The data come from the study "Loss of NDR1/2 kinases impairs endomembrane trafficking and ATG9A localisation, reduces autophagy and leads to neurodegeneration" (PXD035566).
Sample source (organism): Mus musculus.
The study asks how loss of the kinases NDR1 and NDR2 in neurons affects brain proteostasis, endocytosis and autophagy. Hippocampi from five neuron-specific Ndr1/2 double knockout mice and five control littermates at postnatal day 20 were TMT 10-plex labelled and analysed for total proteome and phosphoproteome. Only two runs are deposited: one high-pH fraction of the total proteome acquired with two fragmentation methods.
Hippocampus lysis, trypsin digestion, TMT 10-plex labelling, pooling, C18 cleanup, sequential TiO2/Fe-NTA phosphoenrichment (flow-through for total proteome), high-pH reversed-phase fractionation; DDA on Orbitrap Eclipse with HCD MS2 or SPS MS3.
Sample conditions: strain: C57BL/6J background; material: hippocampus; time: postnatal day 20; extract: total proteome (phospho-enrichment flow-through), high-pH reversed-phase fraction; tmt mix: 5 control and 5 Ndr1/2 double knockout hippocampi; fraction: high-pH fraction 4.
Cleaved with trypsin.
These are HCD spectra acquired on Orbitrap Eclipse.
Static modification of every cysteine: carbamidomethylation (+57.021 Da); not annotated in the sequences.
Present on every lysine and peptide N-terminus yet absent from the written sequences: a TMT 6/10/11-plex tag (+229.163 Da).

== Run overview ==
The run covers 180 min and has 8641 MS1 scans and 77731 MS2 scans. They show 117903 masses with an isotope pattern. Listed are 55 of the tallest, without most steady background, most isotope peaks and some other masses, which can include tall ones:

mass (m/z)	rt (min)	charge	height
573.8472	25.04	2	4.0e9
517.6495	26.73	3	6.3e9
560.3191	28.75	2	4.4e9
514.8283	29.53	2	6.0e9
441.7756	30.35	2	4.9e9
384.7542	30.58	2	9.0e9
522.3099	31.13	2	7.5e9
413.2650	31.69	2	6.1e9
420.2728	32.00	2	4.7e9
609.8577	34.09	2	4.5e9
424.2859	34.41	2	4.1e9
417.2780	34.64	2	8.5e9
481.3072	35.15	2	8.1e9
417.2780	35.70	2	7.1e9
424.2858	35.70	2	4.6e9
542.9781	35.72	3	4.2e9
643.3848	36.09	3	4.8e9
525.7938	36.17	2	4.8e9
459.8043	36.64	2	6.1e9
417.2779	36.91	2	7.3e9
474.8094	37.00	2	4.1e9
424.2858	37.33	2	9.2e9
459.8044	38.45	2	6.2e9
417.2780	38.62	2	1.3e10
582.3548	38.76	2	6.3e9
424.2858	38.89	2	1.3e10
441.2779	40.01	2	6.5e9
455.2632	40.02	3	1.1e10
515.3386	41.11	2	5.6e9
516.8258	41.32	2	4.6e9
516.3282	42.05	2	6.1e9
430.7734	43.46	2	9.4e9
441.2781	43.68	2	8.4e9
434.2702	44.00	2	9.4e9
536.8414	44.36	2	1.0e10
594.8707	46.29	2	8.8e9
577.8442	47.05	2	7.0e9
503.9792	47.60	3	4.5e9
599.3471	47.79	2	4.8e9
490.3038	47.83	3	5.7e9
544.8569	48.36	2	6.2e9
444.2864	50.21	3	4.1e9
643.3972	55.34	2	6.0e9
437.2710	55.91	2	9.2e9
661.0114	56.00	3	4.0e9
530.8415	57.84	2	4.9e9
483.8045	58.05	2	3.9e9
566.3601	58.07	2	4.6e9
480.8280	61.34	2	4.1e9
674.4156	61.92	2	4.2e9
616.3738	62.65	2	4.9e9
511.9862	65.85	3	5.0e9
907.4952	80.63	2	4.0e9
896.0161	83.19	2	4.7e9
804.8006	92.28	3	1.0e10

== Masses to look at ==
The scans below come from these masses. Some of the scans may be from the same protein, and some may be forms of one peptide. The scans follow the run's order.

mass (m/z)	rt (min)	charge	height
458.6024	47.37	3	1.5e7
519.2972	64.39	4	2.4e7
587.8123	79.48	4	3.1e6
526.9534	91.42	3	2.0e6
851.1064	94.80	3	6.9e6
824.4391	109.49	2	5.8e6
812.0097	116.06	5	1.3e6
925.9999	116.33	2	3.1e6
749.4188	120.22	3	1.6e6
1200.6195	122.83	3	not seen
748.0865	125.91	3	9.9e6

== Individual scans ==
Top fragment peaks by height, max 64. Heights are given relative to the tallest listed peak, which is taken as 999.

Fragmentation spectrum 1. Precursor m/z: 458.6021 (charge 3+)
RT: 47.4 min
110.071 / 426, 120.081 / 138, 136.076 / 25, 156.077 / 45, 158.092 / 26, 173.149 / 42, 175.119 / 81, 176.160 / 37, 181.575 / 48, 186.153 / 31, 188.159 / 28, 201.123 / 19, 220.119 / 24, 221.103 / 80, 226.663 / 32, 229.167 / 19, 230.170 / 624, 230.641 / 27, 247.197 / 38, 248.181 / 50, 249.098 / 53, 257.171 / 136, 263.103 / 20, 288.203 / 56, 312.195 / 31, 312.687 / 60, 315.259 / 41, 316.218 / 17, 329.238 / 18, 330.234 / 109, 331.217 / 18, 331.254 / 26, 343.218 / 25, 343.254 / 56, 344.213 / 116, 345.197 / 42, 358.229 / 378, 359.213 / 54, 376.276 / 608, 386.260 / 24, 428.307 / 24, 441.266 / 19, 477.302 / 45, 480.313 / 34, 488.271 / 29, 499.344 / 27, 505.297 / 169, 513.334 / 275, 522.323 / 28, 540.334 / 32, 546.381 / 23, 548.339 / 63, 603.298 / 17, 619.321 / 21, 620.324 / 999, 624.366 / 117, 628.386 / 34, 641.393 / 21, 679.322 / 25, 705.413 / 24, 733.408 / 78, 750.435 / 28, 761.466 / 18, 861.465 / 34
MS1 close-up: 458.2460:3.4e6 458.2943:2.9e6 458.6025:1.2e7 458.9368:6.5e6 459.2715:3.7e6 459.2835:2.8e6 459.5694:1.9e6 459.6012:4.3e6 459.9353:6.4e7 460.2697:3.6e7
Sequences that fit:
* QFDIQHK 0.99
Assigned peaks:
110.071 / 426 <immonium H>, 120.081 / 138 <immonium F>, 136.076 / 25 <?>, 156.077 / 45 <?>, 158.092 / 26 <?>, 173.149 / 42 <?>, 175.119 / 81 <?>, 176.160 / 37 <?>, 181.575 / 48 <?>, 186.153 / 31 <?>, 188.159 / 28 <?>, 201.123 / 19 <?>, 220.119 / 24 <?>, 221.103 / 80 <?>, 226.663 / 32 <?>, 229.167 / 19 <?>, 230.170 / 624 <cleaved tag>, 230.641 / 27 <?>, 247.197 / 38 <?>, 248.181 / 50 <?>, 249.098 / 53 <?>, 257.171 / 136 <y2^2+>, 263.103 / 20 <internal FD>, 288.203 / 56 <?>, 312.195 / 31 <?>, 312.687 / 60 <y3-17^2+>, 315.259 / 41 <?>, 316.218 / 17 <?>, 329.238 / 18 <?>, 330.234 / 109 <a1>, 331.217 / 18 <?>, 331.254 / 26 <?>, 343.218 / 25 <?>, 343.254 / 56 <?>, 344.213 / 116 <?>, 345.197 / 42 <?>, 358.229 / 378 <b1>, 359.213 / 54 <?>, 376.276 / 608 <y1>, 386.260 / 24 <?>, 428.307 / 24 <?>, 441.266 / 19 <?>, 477.302 / 45 <a2>, 480.313 / 34 <?>, 488.271 / 29 <b2-17>, 499.344 / 27 <?>, 505.297 / 169 <b2>, 513.334 / 275 <y2>, 522.323 / 28 <?>, 540.334 / 32 <?>, 546.381 / 23 <?>, 548.339 / 63 <?>, 603.298 / 17 <b3-17>, 619.321 / 21 <?>, 620.324 / 999 <b3>, 624.366 / 117 <y3-17>, 628.386 / 34 <?>, 641.393 / 21 <y3>, 679.322 / 25 <?>, 705.413 / 24 <a4>, 733.408 / 78 <b4>, 750.435 / 28 <?>, 761.466 / 18 <?>, 861.465 / 34 <b5>

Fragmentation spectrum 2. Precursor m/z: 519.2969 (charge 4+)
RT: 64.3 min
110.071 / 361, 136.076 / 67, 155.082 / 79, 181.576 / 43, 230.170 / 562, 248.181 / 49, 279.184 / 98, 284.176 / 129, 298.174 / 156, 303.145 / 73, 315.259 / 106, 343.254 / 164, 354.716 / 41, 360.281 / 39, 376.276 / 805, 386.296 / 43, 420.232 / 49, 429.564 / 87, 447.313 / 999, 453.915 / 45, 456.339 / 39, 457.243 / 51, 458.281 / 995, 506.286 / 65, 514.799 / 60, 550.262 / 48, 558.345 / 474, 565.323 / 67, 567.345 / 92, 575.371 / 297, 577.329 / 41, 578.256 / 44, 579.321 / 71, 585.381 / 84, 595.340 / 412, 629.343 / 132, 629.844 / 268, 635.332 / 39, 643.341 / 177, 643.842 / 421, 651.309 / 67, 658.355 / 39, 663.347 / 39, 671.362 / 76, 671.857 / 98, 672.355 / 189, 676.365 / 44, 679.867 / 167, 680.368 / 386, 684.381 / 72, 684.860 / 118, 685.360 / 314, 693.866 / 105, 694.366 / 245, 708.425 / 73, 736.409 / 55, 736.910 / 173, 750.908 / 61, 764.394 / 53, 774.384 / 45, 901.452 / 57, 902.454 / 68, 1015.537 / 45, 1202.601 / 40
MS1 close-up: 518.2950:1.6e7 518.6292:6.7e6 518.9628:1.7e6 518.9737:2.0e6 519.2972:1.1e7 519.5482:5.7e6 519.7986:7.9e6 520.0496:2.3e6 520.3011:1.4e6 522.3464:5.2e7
Sequences that fit:
* IDHIYREETLQAK 0.99
Assigned peaks:
110.071 / 361 <immonium H>, 136.076 / 67 <immonium Y>, 155.082 / 79 <?>, 181.576 / 43 <?>, 230.170 / 562 <cleaved tag>, 248.181 / 49 <?>, 279.184 / 98 <?>, 284.176 / 129 <?>, 298.174 / 156 <b3^2+>, 303.145 / 73 <?>, 315.259 / 106 <a1>, 343.254 / 164 <b1>, 354.716 / 41 <b4^2+>, 360.281 / 39 <?>, 376.276 / 805 <y1>, 386.296 / 43 <?>, 420.232 / 49 <?>, 429.564 / 87 <?>, 447.313 / 999 <y2>, 453.915 / 45 <?>, 456.339 / 39 <?>, 457.243 / 51 <?>, 458.281 / 995 <b2>, 506.286 / 65 <?>, 514.799 / 60 <parent-18^4+>, 550.262 / 48 <?>, 558.345 / 474 <y3-17>, 565.323 / 67 <?>, 567.345 / 92 <a3>, 575.371 / 297 <y3>, 577.329 / 41 <b3-18>, 578.256 / 44 <internal YREE>, 579.321 / 71 <?>, 585.381 / 84 <?>, 595.340 / 412 <b3>, 629.343 / 132 <?>, 629.844 / 268 <?>, 635.332 / 39 <?>, 643.341 / 177 <b8^2+>, 643.842 / 421 <?>, 651.309 / 67 <?>, 658.355 / 39 <?>, 663.347 / 39 <?>, 671.362 / 76 <?>, 671.857 / 98 <?>, 672.355 / 189 <?>, 676.365 / 44 <?>, 679.867 / 167 <?>, 680.368 / 386 <?>, 684.381 / 72 <?>, 684.860 / 118 <b9-18^2+>, 685.360 / 314 <?>, 693.866 / 105 <b9^2+>, 694.366 / 245 <?>, 708.425 / 73 <b4>, 736.409 / 55 <?>, 736.910 / 173 <?>, 750.908 / 61 <?>, 764.394 / 53 <?>, 774.384 / 45 <?>, 901.452 / 57 <?>, 902.454 / 68 <?>, 1015.537 / 45 <?>, 1202.601 / 40 <?>

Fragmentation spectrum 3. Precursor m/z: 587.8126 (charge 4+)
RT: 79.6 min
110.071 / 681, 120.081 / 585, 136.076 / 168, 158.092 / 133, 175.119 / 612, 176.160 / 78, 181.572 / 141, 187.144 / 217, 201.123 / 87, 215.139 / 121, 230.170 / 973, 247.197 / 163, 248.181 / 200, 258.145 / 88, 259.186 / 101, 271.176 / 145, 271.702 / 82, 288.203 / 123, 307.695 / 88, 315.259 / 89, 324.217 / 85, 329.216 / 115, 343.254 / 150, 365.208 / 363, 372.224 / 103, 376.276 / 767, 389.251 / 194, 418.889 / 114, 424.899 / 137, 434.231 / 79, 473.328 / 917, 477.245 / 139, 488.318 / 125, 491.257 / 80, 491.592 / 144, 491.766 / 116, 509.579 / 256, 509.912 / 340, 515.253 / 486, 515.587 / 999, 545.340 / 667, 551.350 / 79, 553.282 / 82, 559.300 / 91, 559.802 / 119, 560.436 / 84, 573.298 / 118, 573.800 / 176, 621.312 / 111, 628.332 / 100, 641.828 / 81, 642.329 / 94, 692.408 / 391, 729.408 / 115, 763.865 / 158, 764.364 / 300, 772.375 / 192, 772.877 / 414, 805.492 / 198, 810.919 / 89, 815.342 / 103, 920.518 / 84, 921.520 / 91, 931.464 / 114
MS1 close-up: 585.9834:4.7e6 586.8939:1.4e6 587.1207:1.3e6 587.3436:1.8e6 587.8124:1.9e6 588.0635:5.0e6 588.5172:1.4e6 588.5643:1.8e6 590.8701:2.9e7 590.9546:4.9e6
Sequences that fit:
* LRDDNRYHEDIFGVTLR 0.99
Assigned peaks:
110.071 / 681 <immonium H>, 120.081 / 585 <immonium F>, 136.076 / 168 <immonium Y>, 158.092 / 133 <y1-17>, 175.119 / 612 <y1>, 176.160 / 78 <?>, 181.572 / 141 <?>, 187.144 / 217 <internal TL-28>, 201.123 / 87 <internal VT>, 215.139 / 121 <internal TL>, 230.170 / 973 <cleaved tag>, 247.197 / 163 <?>, 248.181 / 200 <?>, 258.145 / 88 <internal GVT>, 259.186 / 101 <?>, 271.176 / 145 <y2-17>, 271.702 / 82 <?>, 288.203 / 123 <y2>, 307.695 / 88 <b3^2+>, 315.259 / 89 <a1>, 324.217 / 85 <?>, 329.216 / 115 <?>, 343.254 / 150 <b1>, 365.208 / 363 <b4^2+>, 372.224 / 103 <y3-17>, 376.276 / 767 <?>, 389.251 / 194 <y3>, 418.889 / 114 <?>, 424.899 / 137 <?>, 434.231 / 79 <?>, 473.328 / 917 <?>, 477.245 / 139 <?>, 488.318 / 125 <y4>, 491.257 / 80 <?>, 491.592 / 144 <?>, 491.766 / 116 <b6-17^2+>, 509.579 / 256 <?>, 509.912 / 340 <?>, 515.253 / 486 <b10^3+>, 515.587 / 999 <?>, 545.340 / 667 <y5>, 551.350 / 79 <?>, 553.282 / 82 <?>, 559.300 / 91 <?>, 559.802 / 119 <?>, 560.436 / 84 <?>, 573.298 / 118 <b7-17^2+>, 573.800 / 176 <?>, 621.312 / 111 <?>, 628.332 / 100 <?>, 641.828 / 81 <b8-17^2+>, 642.329 / 94 <b8-17^2+ M+1>, 692.408 / 391 <y6>, 729.408 / 115 <b4>, 763.865 / 158 <b10-17^2+>, 764.364 / 300 <?>, 772.375 / 192 <b10^2+>, 772.877 / 414 <?>, 805.492 / 198 <y7>, 810.919 / 89 <?>, 815.342 / 103 <?>, 920.518 / 84 <y8>, 921.520 / 91 <y8 M+1>, 931.464 / 114 <?>

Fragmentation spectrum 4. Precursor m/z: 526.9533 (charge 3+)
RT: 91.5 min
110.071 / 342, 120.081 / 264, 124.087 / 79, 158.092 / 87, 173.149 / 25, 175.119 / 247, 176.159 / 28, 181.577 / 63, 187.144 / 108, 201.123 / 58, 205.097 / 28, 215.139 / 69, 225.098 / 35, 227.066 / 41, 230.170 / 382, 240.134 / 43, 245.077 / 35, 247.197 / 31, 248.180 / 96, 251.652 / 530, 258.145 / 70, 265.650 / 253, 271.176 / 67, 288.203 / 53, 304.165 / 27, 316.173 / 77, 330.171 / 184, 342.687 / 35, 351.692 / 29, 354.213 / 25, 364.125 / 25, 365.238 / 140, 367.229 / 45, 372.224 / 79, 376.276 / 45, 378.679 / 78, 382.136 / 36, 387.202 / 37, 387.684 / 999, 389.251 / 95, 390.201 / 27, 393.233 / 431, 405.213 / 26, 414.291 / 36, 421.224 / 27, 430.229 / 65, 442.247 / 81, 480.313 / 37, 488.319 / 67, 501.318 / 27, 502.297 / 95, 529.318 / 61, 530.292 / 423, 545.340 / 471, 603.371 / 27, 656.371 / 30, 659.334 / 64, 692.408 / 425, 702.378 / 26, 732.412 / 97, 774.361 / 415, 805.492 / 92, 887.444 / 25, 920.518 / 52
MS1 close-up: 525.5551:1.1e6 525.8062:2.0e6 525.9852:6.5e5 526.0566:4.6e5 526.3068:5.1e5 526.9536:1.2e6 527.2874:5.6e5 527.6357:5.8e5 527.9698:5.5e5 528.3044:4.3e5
Against scan 3, the neutral mass is about 769.38 Da lighter. The peaks in common include scan 3's y1, y2, y3, y4, y5, y6, y7 and y8. Shifted by that mass, divided by the ion's charge: scan 3's b10^2+ to 387.684 (b4^2+ here).
Sequences that fit:
* YHEDIFGVTLR 0.99
Assigned peaks:
110.071 / 342 <immonium H>, 120.081 / 264 <immonium F>, 124.087 / 79 <?>, 158.092 / 87 <y1-17>, 173.149 / 25 <?>, 175.119 / 247 <y1>, 176.159 / 28 <?>, 181.577 / 63 <?>, 187.144 / 108 <internal TL-28>, 201.123 / 58 <internal VT>, 205.097 / 28 <internal FG>, 215.139 / 69 <internal TL>, 225.098 / 35 <?>, 227.066 / 41 <internal ED-18>, 230.170 / 382 <cleaved tag>, 240.134 / 43 <internal GVT-18>, 245.077 / 35 <internal ED>, 247.197 / 31 <?>, 248.180 / 96 <?>, 251.652 / 530 <?>, 258.145 / 70 <internal GVT>, 265.650 / 253 <b2^2+>, 271.176 / 67 <y2-17>, 288.203 / 53 <y2>, 304.165 / 27 <internal FGV>, 316.173 / 77 <?>, 330.171 / 184 <b3^2+>, 342.687 / 35 <?>, 351.692 / 29 <?>, 354.213 / 25 <?>, 364.125 / 25 <internal HED-18>, 365.238 / 140 <a1>, 367.229 / 45 <?>, 372.224 / 79 <y3-17>, 376.276 / 45 <?>, 378.679 / 78 <b4-18^2+>, 382.136 / 36 <internal HED>, 387.202 / 37 <?>, 387.684 / 999 <b4^2+>, 389.251 / 95 <y3>, 390.201 / 27 <?>, 393.233 / 431 <b1>, 405.213 / 26 <internal FGVT>, 414.291 / 36 <?>, 421.224 / 27 <?>, 430.229 / 65 <?>, 442.247 / 81 <?>, 480.313 / 37 <?>, 488.319 / 67 <y4>, 501.318 / 27 <?>, 502.297 / 95 <a2>, 529.318 / 61 <?>, 530.292 / 423 <b2>, 545.340 / 471 <y5>, 603.371 / 27 <?>, 656.371 / 30 <?>, 659.334 / 64 <b3>, 692.408 / 425 <y6>, 702.378 / 26 <?>, 732.412 / 97 <?>, 774.361 / 415 <b4>, 805.492 / 92 <y7>, 887.444 / 25 <b5>, 920.518 / 52 <y8>

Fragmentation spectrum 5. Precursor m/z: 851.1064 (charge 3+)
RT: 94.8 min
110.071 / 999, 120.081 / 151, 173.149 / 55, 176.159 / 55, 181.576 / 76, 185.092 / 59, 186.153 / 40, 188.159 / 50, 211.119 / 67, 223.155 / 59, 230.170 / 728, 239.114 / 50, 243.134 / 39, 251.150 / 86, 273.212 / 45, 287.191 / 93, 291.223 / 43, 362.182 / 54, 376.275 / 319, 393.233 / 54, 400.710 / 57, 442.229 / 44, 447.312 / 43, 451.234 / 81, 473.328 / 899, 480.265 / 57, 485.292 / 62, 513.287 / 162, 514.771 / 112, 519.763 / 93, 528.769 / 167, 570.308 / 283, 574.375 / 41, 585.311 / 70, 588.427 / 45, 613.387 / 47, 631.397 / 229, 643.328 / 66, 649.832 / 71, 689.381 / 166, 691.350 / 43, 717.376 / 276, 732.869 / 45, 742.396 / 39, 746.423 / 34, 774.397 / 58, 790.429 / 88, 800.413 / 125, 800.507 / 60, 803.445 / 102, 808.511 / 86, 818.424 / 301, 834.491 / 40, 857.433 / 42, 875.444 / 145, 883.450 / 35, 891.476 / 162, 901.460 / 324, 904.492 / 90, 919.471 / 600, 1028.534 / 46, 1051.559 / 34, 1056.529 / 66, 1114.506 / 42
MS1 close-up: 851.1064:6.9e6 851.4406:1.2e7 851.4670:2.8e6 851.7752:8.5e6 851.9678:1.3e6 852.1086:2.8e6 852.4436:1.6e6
Sequences that fit:
* GPEGFTTHLETTFTGDGTPK 0.99
Assigned peaks:
110.071 / 999 <immonium H>, 120.081 / 151 <immonium F>, 173.149 / 55 <?>, 176.159 / 55 <?>, 181.576 / 76 <?>, 185.092 / 59 <?>, 186.153 / 40 <?>, 188.159 / 50 <?>, 211.119 / 67 <internal TH-28>, 223.155 / 59 <internal HL-28>, 230.170 / 728 <cleaved tag>, 239.114 / 50 <internal TH>, 243.134 / 39 <internal LE>, 251.150 / 86 <internal HL>, 273.212 / 45 <?>, 287.191 / 93 <b1>, 291.223 / 43 <?>, 362.182 / 54 <?>, 376.275 / 319 <y1>, 393.233 / 54 <?>, 400.710 / 57 <?>, 442.229 / 44 <?>, 447.312 / 43 <?>, 451.234 / 81 <?>, 473.328 / 899 <y2>, 480.265 / 57 <?>, 485.292 / 62 <a3>, 513.287 / 162 <b3>, 514.771 / 112 <?>, 519.763 / 93 <b8-18^2+>, 528.769 / 167 <b8^2+>, 570.308 / 283 <b4>, 574.375 / 41 <y3>, 585.311 / 70 <b9^2+>, 588.427 / 45 <?>, 613.387 / 47 <y4-18>, 631.397 / 229 <y4>, 643.328 / 66 <?>, 649.832 / 71 <b10^2+>, 689.381 / 166 <a5>, 691.350 / 43 <b11-18^2+>, 717.376 / 276 <b5>, 732.869 / 45 <?>, 742.396 / 39 <?>, 746.423 / 34 <y5>, 774.397 / 58 <?>, 790.429 / 88 <a6>, 800.413 / 125 <b6-18>, 800.507 / 60 <?>, 803.445 / 102 <y6>, 808.511 / 86 <?>, 818.424 / 301 <b6>, 834.491 / 40 <?>, 857.433 / 42 <?>, 875.444 / 145 <?>, 883.450 / 35 <?>, 891.476 / 162 <a7>, 901.460 / 324 <b7-18>, 904.492 / 90 <y7>, 919.471 / 600 <b7>, 1028.534 / 46 <a8>, 1051.559 / 34 <y8>, 1056.529 / 66 <b8>, 1114.506 / 42 <?>
Likely also present: YSYVCPDLVK (2+), giving b2 480.265, y3 588.427, b3 643.328, b4 742.396, y5 800.507, b7 1114.506

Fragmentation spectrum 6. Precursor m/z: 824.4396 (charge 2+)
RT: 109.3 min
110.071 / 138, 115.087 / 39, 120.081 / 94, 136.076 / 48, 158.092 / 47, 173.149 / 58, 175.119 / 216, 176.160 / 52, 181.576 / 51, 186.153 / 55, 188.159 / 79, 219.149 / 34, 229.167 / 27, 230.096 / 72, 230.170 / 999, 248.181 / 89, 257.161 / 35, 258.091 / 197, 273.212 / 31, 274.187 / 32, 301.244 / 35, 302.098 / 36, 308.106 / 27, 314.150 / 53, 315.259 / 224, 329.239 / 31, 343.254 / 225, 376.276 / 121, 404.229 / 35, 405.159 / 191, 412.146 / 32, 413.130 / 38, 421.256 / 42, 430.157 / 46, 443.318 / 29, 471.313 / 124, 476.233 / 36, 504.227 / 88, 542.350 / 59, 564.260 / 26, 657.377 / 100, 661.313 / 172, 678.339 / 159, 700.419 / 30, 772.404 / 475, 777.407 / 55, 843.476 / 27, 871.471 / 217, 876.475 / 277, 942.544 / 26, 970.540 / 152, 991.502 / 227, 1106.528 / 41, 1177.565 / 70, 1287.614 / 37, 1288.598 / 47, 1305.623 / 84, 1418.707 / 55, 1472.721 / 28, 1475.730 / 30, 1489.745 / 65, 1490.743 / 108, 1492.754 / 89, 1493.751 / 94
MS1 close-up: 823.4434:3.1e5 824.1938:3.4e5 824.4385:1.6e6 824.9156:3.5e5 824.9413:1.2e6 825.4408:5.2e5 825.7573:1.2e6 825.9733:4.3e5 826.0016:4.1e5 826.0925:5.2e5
Sequences that fit:
* IQADDVVPCFVR 0.99
Assigned peaks:
110.071 / 138 <?>, 115.087 / 39 <?>, 120.081 / 94 <immonium F>, 136.076 / 48 <?>, 158.092 / 47 <y1-17>, 173.149 / 58 <?>, 175.119 / 216 <y1>, 176.160 / 52 <?>, 181.576 / 51 <?>, 186.153 / 55 <?>, 188.159 / 79 <?>, 219.149 / 34 <?>, 229.167 / 27 <?>, 230.096 / 72 <internal PC-28>, 230.170 / 999 <cleaved tag>, 248.181 / 89 <?>, 257.161 / 35 <y2-17>, 258.091 / 197 <internal PC>, 273.212 / 31 <?>, 274.187 / 32 <y2>, 301.244 / 35 <?>, 302.098 / 36 <internal ADD>, 308.106 / 27 <internal CF>, 314.150 / 53 <?>, 315.259 / 224 <a1>, 329.239 / 31 <?>, 343.254 / 225 <b1>, 376.276 / 121 <?>, 404.229 / 35 <y3-17>, 405.159 / 191 <internal PCF>, 412.146 / 32 <?>, 413.130 / 38 <?>, 421.256 / 42 <y3>, 430.157 / 46 <internal QADD>, 443.318 / 29 <a2>, 471.313 / 124 <b2>, 476.233 / 36 <?>, 504.227 / 88 <internal VPCF>, 542.350 / 59 <b3>, 564.260 / 26 <y4-17>, 657.377 / 100 <b4>, 661.313 / 172 <y5-17>, 678.339 / 159 <y5>, 700.419 / 30 <?>, 772.404 / 475 <b5>, 777.407 / 55 <y6>, 843.476 / 27 <a6>, 871.471 / 217 <b6>, 876.475 / 277 <y7>, 942.544 / 26 <a7>, 970.540 / 152 <b7>, 991.502 / 227 <y8>, 1106.528 / 41 <y9>, 1177.565 / 70 <y10>, 1287.614 / 37 <y11-18>, 1288.598 / 47 <y11-17>, 1305.623 / 84 <y11>, 1418.707 / 55 <?>, 1472.721 / 28 <?>, 1475.730 / 30 <?>, 1489.745 / 65 <?>, 1490.743 / 108 <?>, 1492.754 / 89 <?>, 1493.751 / 94 <?>

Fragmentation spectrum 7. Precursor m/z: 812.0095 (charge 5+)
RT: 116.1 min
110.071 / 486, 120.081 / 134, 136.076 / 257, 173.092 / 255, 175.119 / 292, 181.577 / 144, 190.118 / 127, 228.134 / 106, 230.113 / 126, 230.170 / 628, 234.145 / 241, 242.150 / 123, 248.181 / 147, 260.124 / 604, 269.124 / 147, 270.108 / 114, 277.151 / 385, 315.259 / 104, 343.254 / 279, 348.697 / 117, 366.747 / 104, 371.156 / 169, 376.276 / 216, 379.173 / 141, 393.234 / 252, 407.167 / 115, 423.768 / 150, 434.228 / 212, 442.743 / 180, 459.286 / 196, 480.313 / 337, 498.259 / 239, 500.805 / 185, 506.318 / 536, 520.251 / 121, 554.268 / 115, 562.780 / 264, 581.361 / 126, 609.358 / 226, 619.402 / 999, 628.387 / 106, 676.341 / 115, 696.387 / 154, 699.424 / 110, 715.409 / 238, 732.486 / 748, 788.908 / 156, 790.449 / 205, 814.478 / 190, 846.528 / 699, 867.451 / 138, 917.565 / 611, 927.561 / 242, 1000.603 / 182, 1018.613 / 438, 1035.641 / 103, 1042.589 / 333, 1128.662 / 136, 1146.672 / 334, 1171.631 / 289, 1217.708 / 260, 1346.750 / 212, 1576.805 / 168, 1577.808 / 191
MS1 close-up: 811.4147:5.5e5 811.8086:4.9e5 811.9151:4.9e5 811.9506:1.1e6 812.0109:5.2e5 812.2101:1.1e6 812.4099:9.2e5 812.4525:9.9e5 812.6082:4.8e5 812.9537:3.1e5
Sequences that fit:
* LHTN(deam)GNQELQYQPGDHLGVFPGNHEDLVNALIER isolated at M+1 0.90
Assigned peaks:
110.071 / 486 <immonium H>, 120.081 / 134 <immonium F>, 136.076 / 257 <immonium Y>, 173.092 / 255 <?>, 175.119 / 292 <y1>, 181.577 / 144 <?>, 190.118 / 127 <?>, 228.134 / 106 <?>, 230.113 / 126 <?>, 230.170 / 628 <cleaved tag>, 234.145 / 241 <?>, 242.150 / 123 <?>, 248.181 / 147 <?>, 260.124 / 604 <?>, 269.124 / 147 <internal PGN>, 270.108 / 114 <internal PGD>, 277.151 / 385 <?>, 315.259 / 104 <a1>, 343.254 / 279 <b1>, 348.697 / 117 <b4^2+>, 366.747 / 104 <?>, 371.156 / 169 <?>, 376.276 / 216 <?>, 379.173 / 141 <?>, 393.234 / 252 <?>, 407.167 / 115 <internal PGDH>, 423.768 / 150 <?>, 434.228 / 212 <b6^2+>, 442.743 / 180 <?>, 459.286 / 196 <?>, 480.313 / 337 <b2>, 498.259 / 239 <b7^2+>, 500.805 / 185 <?>, 506.318 / 536 <?>, 520.251 / 121 <internal PGDHL>, 554.268 / 115 <b8-17^2+>, 562.780 / 264 <b8^2+>, 581.361 / 126 <b3>, 609.358 / 226 <?>, 619.402 / 999 <?>, 628.387 / 106 <?>, 676.341 / 115 <?>, 696.387 / 154 <b4>, 699.424 / 110 <?>, 715.409 / 238 <y6>, 732.486 / 748 <?>, 788.908 / 156 <y14^2+>, 790.449 / 205 <?>, 814.478 / 190 <y7>, 846.528 / 699 <?>, 867.451 / 138 <b6>, 917.565 / 611 <?>, 927.561 / 242 <y8>, 1000.603 / 182 <?>, 1018.613 / 438 <?>, 1035.641 / 103 <?>, 1042.589 / 333 <y9>, 1128.662 / 136 <?>, 1146.672 / 334 <?>, 1171.631 / 289 <y10>, 1217.708 / 260 <?>, 1346.750 / 212 <?>, 1576.805 / 168 <y14>, 1577.808 / 191 <y14 M+1>

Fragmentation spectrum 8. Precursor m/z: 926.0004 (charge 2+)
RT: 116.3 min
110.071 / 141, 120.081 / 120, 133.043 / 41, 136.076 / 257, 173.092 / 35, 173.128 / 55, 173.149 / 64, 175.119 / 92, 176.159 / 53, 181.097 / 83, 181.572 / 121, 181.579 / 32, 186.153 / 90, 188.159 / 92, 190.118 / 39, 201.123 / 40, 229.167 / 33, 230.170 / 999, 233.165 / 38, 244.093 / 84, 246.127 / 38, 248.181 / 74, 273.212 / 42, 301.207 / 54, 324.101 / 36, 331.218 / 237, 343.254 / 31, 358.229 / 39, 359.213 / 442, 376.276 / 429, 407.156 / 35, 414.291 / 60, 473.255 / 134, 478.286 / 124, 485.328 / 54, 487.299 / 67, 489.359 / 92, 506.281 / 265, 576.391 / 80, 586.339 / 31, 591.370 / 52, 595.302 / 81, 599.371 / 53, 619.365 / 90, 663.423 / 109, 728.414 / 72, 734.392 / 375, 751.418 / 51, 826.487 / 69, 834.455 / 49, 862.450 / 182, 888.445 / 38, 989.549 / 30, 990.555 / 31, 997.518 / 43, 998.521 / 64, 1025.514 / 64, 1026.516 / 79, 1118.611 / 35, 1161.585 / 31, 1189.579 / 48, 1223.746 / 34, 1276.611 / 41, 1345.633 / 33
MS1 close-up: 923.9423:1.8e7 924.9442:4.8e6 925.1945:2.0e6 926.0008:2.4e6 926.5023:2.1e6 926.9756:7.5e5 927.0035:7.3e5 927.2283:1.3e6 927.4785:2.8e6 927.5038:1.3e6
Sequences that fit:
* EFLDQYYSSIK 0.99
Assigned peaks:
110.071 / 141 <?>, 120.081 / 120 <immonium F>, 133.043 / 41 <?>, 136.076 / 257 <immonium Y>, 173.092 / 35 <?>, 173.128 / 55 <internal SI-28>, 173.149 / 64 <?>, 175.119 / 92 <?>, 176.159 / 53 <?>, 181.097 / 83 <?>, 181.572 / 121 <?>, 181.579 / 32 <?>, 186.153 / 90 <?>, 188.159 / 92 <?>, 190.118 / 39 <?>, 201.123 / 40 <internal SI>, 229.167 / 33 <?>, 230.170 / 999 <cleaved tag>, 233.165 / 38 <?>, 244.093 / 84 <internal DQ>, 246.127 / 38 <?>, 248.181 / 74 <?>, 273.212 / 42 <?>, 301.207 / 54 <?>, 324.101 / 36 <?>, 331.218 / 237 <a1>, 343.254 / 31 <?>, 358.229 / 39 <?>, 359.213 / 442 <b1>, 376.276 / 429 <y1>, 407.156 / 35 <internal DQY>, 414.291 / 60 <?>, 473.255 / 134 <?>, 478.286 / 124 <a2>, 485.328 / 54 <?>, 487.299 / 67 <?>, 489.359 / 92 <y2>, 506.281 / 265 <b2>, 576.391 / 80 <y3>, 586.339 / 31 <?>, 591.370 / 52 <a3>, 595.302 / 81 <?>, 599.371 / 53 <?>, 619.365 / 90 <b3>, 663.423 / 109 <y4>, 728.414 / 72 <?>, 734.392 / 375 <b4>, 751.418 / 51 <?>, 826.487 / 69 <y5>, 834.455 / 49 <a5>, 862.450 / 182 <b5>, 888.445 / 38 <?>, 989.549 / 30 <y6>, 990.555 / 31 <y6 M+1>, 997.518 / 43 <a6>, 998.521 / 64 <?>, 1025.514 / 64 <b6>, 1026.516 / 79 <b6 M+1>, 1118.611 / 35 <?>, 1161.585 / 31 <?>, 1189.579 / 48 <?>, 1223.746 / 34 <?>, 1276.611 / 41 <?>, 1345.633 / 33 <?>

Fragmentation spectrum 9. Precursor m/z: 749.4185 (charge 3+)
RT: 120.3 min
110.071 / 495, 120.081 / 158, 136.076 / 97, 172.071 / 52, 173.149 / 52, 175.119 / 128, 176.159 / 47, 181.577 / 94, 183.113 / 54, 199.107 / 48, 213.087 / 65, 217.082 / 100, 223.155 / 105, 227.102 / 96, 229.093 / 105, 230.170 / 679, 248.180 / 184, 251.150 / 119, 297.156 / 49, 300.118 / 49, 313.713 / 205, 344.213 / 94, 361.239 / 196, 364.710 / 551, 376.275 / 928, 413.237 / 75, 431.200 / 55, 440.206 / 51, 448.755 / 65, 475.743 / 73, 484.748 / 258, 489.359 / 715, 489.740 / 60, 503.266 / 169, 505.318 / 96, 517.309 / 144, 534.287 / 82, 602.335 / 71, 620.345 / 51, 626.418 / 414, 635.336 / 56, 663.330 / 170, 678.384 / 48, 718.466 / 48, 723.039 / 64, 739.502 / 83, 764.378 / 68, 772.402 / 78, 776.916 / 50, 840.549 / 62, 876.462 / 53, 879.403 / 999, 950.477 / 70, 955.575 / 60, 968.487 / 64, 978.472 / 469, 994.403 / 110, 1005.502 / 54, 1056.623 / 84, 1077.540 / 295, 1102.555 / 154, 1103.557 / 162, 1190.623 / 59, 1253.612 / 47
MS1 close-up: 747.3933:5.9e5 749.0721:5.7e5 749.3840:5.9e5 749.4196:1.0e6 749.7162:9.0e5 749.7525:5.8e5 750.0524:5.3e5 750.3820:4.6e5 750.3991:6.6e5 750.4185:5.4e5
Sequences that fit:
* NW(kyn)ETDVVLTDTLHLK 0.90
Assigned peaks:
110.071 / 495 <immonium H>, 120.081 / 158 <?>, 136.076 / 97 <?>, 172.071 / 52 <?>, 173.149 / 52 <?>, 175.119 / 128 <?>, 176.159 / 47 <?>, 181.577 / 94 <?>, 183.113 / 54 <?>, 199.107 / 48 <?>, 213.087 / 65 <?>, 217.082 / 100 <internal TD>, 223.155 / 105 <internal LH-28>, 227.102 / 96 <?>, 229.093 / 105 <?>, 230.170 / 679 <cleaved tag>, 248.180 / 184 <?>, 251.150 / 119 <internal LH>, 297.156 / 49 <?>, 300.118 / 49 <?>, 313.713 / 205 <y3^2+>, 344.213 / 94 <b1>, 361.239 / 196 <?>, 364.710 / 551 <?>, 376.275 / 928 <y1>, 413.237 / 75 <?>, 431.200 / 55 <?>, 440.206 / 51 <?>, 448.755 / 65 <?>, 475.743 / 73 <?>, 484.748 / 258 <?>, 489.359 / 715 <y2>, 489.740 / 60 <?>, 503.266 / 169 <?>, 505.318 / 96 <?>, 517.309 / 144 <?>, 534.287 / 82 <b2>, 602.335 / 71 <?>, 620.345 / 51 <?>, 626.418 / 414 <y3>, 635.336 / 56 <a3>, 663.330 / 170 <b3>, 678.384 / 48 <?>, 718.466 / 48 <?>, 723.039 / 64 <?>, 739.502 / 83 <y4>, 764.378 / 68 <b4>, 772.402 / 78 <?>, 776.916 / 50 <?>, 840.549 / 62 <y5>, 876.462 / 53 <?>, 879.403 / 999 <b5>, 950.477 / 70 <a6>, 955.575 / 60 <y6>, 968.487 / 64 <?>, 978.472 / 469 <b6>, 994.403 / 110 <?>, 1005.502 / 54 <?>, 1056.623 / 84 <y7>, 1077.540 / 295 <b7>, 1102.555 / 154 <?>, 1103.557 / 162 <?>, 1190.623 / 59 <b8>, 1253.612 / 47 <?>

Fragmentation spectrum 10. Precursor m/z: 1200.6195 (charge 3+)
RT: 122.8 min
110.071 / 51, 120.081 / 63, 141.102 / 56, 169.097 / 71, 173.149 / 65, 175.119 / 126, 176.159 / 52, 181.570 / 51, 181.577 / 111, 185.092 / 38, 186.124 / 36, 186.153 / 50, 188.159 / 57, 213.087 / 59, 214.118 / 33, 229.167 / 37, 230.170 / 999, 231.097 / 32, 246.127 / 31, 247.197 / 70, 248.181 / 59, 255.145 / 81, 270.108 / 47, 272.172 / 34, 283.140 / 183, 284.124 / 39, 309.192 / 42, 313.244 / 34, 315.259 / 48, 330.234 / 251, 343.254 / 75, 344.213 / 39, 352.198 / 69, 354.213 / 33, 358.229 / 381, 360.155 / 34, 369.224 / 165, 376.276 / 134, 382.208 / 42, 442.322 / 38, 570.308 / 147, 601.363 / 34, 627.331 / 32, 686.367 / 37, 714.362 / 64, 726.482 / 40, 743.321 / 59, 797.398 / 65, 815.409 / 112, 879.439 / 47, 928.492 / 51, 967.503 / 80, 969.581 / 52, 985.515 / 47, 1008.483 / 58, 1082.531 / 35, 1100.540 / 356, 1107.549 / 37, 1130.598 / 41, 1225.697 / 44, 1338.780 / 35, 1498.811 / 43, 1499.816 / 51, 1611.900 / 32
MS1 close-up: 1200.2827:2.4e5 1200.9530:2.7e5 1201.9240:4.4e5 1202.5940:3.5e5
Sequences that fit:
* QPDGSTLGDPANVEFTEICIQQGWKPPR isolated at M+1 0.99
Assigned peaks:
110.071 / 51 <?>, 120.081 / 63 <immonium F>, 141.102 / 56 <internal PA-28>, 169.097 / 71 <internal PA>, 173.149 / 65 <?>, 175.119 / 126 <y1>, 176.159 / 52 <?>, 181.570 / 51 <?>, 181.577 / 111 <?>, 185.092 / 38 <internal PD-28>, 186.124 / 36 <internal NV-28>, 186.153 / 50 <?>, 188.159 / 57 <?>, 213.087 / 59 <internal PD>, 214.118 / 33 <internal NV>, 229.167 / 37 <?>, 230.170 / 999 <cleaved tag>, 231.097 / 32 <internal TE>, 246.127 / 31 <?>, 247.197 / 70 <?>, 248.181 / 59 <?>, 255.145 / 81 <y2-17>, 270.108 / 47 <internal PDG>, 272.172 / 34 <y2>, 283.140 / 183 <internal PAN>, 284.124 / 39 <internal DPA>, 309.192 / 42 <?>, 313.244 / 34 <?>, 315.259 / 48 <?>, 330.234 / 251 <a1>, 343.254 / 75 <?>, 344.213 / 39 <?>, 352.198 / 69 <y3-17>, 354.213 / 33 <?>, 358.229 / 381 <b1>, 360.155 / 34 <?>, 369.224 / 165 <y3>, 376.276 / 134 <?>, 382.208 / 42 <internal PANV>, 442.322 / 38 <?>, 570.308 / 147 <b3>, 601.363 / 34 <internal GWK>, 627.331 / 32 <b4>, 686.367 / 37 <a5>, 714.362 / 64 <b5>, 726.482 / 40 <y4>, 743.321 / 59 <?>, 797.398 / 65 <b6-18>, 815.409 / 112 <b6>, 879.439 / 47 <?>, 928.492 / 51 <b7>, 967.503 / 80 <b8-18>, 969.581 / 52 <y6>, 985.515 / 47 <b8>, 1008.483 / 58 <?>, 1082.531 / 35 <b9-18>, 1100.540 / 356 <b9>, 1107.549 / 37 <?>, 1130.598 / 41 <?>, 1225.697 / 44 <y8>, 1338.780 / 35 <y9>, 1498.811 / 43 <y10>, 1499.816 / 51 <y10 M+1>, 1611.900 / 32 <y11>

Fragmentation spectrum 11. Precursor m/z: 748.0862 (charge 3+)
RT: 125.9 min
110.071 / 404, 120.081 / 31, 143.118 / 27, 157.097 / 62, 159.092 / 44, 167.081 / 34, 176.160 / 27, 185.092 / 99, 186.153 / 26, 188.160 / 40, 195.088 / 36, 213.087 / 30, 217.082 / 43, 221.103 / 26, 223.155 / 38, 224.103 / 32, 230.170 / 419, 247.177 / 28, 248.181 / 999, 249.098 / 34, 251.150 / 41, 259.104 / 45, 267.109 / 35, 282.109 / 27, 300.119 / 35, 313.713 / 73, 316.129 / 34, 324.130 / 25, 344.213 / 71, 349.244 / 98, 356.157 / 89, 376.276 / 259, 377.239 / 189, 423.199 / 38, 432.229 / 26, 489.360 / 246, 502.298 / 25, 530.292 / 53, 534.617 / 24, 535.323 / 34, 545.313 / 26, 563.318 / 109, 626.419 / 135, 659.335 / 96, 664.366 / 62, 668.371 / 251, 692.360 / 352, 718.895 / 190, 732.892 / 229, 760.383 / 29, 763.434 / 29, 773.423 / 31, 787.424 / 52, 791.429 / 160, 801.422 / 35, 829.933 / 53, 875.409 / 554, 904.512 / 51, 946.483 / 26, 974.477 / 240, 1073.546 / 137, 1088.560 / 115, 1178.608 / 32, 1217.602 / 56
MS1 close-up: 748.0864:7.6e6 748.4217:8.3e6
Compared with scan 9, the neutral mass is about 4.00 Da lighter. The peaks in common include scan 9's b1, y1, y2, y3 and y3^2+. Shifted by that mass: scan 9's b2 to 530.292, b3 to 659.335, b4 to 760.383, b5 to 875.409, b6 to 974.477.
Sequences that fit:
* NWETDVVLTDTLHLK 0.99
Assigned peaks:
110.071 / 404 <immonium H>, 120.081 / 31 <?>, 143.118 / 27 <?>, 157.097 / 62 <?>, 159.092 / 44 <immonium W>, 167.081 / 34 <?>, 176.160 / 27 <?>, 185.092 / 99 <?>, 186.153 / 26 <?>, 188.160 / 40 <?>, 195.088 / 36 <?>, 213.087 / 30 <?>, 217.082 / 43 <?>, 221.103 / 26 <?>, 223.155 / 38 <?>, 224.103 / 32 <?>, 230.170 / 419 <cleaved tag>, 247.177 / 28 <?>, 248.181 / 999 <?>, 249.098 / 34 <?>, 251.150 / 41 <?>, 259.104 / 45 <?>, 267.109 / 35 <?>, 282.109 / 27 <?>, 300.119 / 35 <?>, 313.713 / 73 <y3^2+>, 316.129 / 34 <?>, 324.130 / 25 <?>, 344.213 / 71 <b1>, 349.244 / 98 <?>, 356.157 / 89 <?>, 376.276 / 259 <y1>, 377.239 / 189 <?>, 423.199 / 38 <?>, 432.229 / 26 <?>, 489.360 / 246 <y2>, 502.298 / 25 <a2>, 530.292 / 53 <b2>, 534.617 / 24 <?>, 535.323 / 34 <?>, 545.313 / 26 <?>, 563.318 / 109 <?>, 626.419 / 135 <y3>, 659.335 / 96 <b3>, 664.366 / 62 <?>, 668.371 / 251 <?>, 692.360 / 352 <?>, 718.895 / 190 <?>, 732.892 / 229 <?>, 760.383 / 29 <b4>, 763.434 / 29 <?>, 773.423 / 31 <?>, 787.424 / 52 <?>, 791.429 / 160 <?>, 801.422 / 35 <?>, 829.933 / 53 <?>, 875.409 / 554 <b5>, 904.512 / 51 <?>, 946.483 / 26 <a6>, 974.477 / 240 <b6>, 1073.546 / 137 <b7>, 1088.560 / 115 <?>, 1178.608 / 32 <?>, 1217.602 / 56 <?>

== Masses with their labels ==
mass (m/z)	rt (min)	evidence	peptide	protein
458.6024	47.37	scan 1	QFDIQHK	Nos1
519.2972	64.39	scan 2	IDHIYREETLQAK	Nos1
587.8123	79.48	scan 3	LRDDNRYHEDIFGVTLR	Nos1
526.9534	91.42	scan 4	YHEDIFGVTLR	Nos1
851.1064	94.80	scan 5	GPEGFTTHLETTFTGDGTPK	Nos1
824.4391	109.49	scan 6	IQADDVVPCFVR	Nos1
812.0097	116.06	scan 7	LHTN(deam)GNQELQYQPGDHLGVFPGNHEDLVNALIER isolated at M+1	Nos1
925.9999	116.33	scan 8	EFLDQYYSSIK	Nos1
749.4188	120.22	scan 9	NW(kyn)ETDVVLTDTLHLK	Nos1
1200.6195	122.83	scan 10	QPDGSTLGDPANVEFTEICIQQGWKPPR isolated at M+1	Nos1
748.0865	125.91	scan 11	NWETDVVLTDTLHLK	Nos1

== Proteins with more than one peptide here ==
- Scans 1, 2, 3, 4, 5, 6, 7, 8, 9, 10 and 11: 10 peptides of Nitric oxide synthase 1 (Nos1, Q9Z0J4). These scans cover residues 99-118, 305-319, 360-370, 487-514, 1017-1050, 1218-1229, 1264-1270, 1288-1300 and 1384-1400 of its 1429 residues.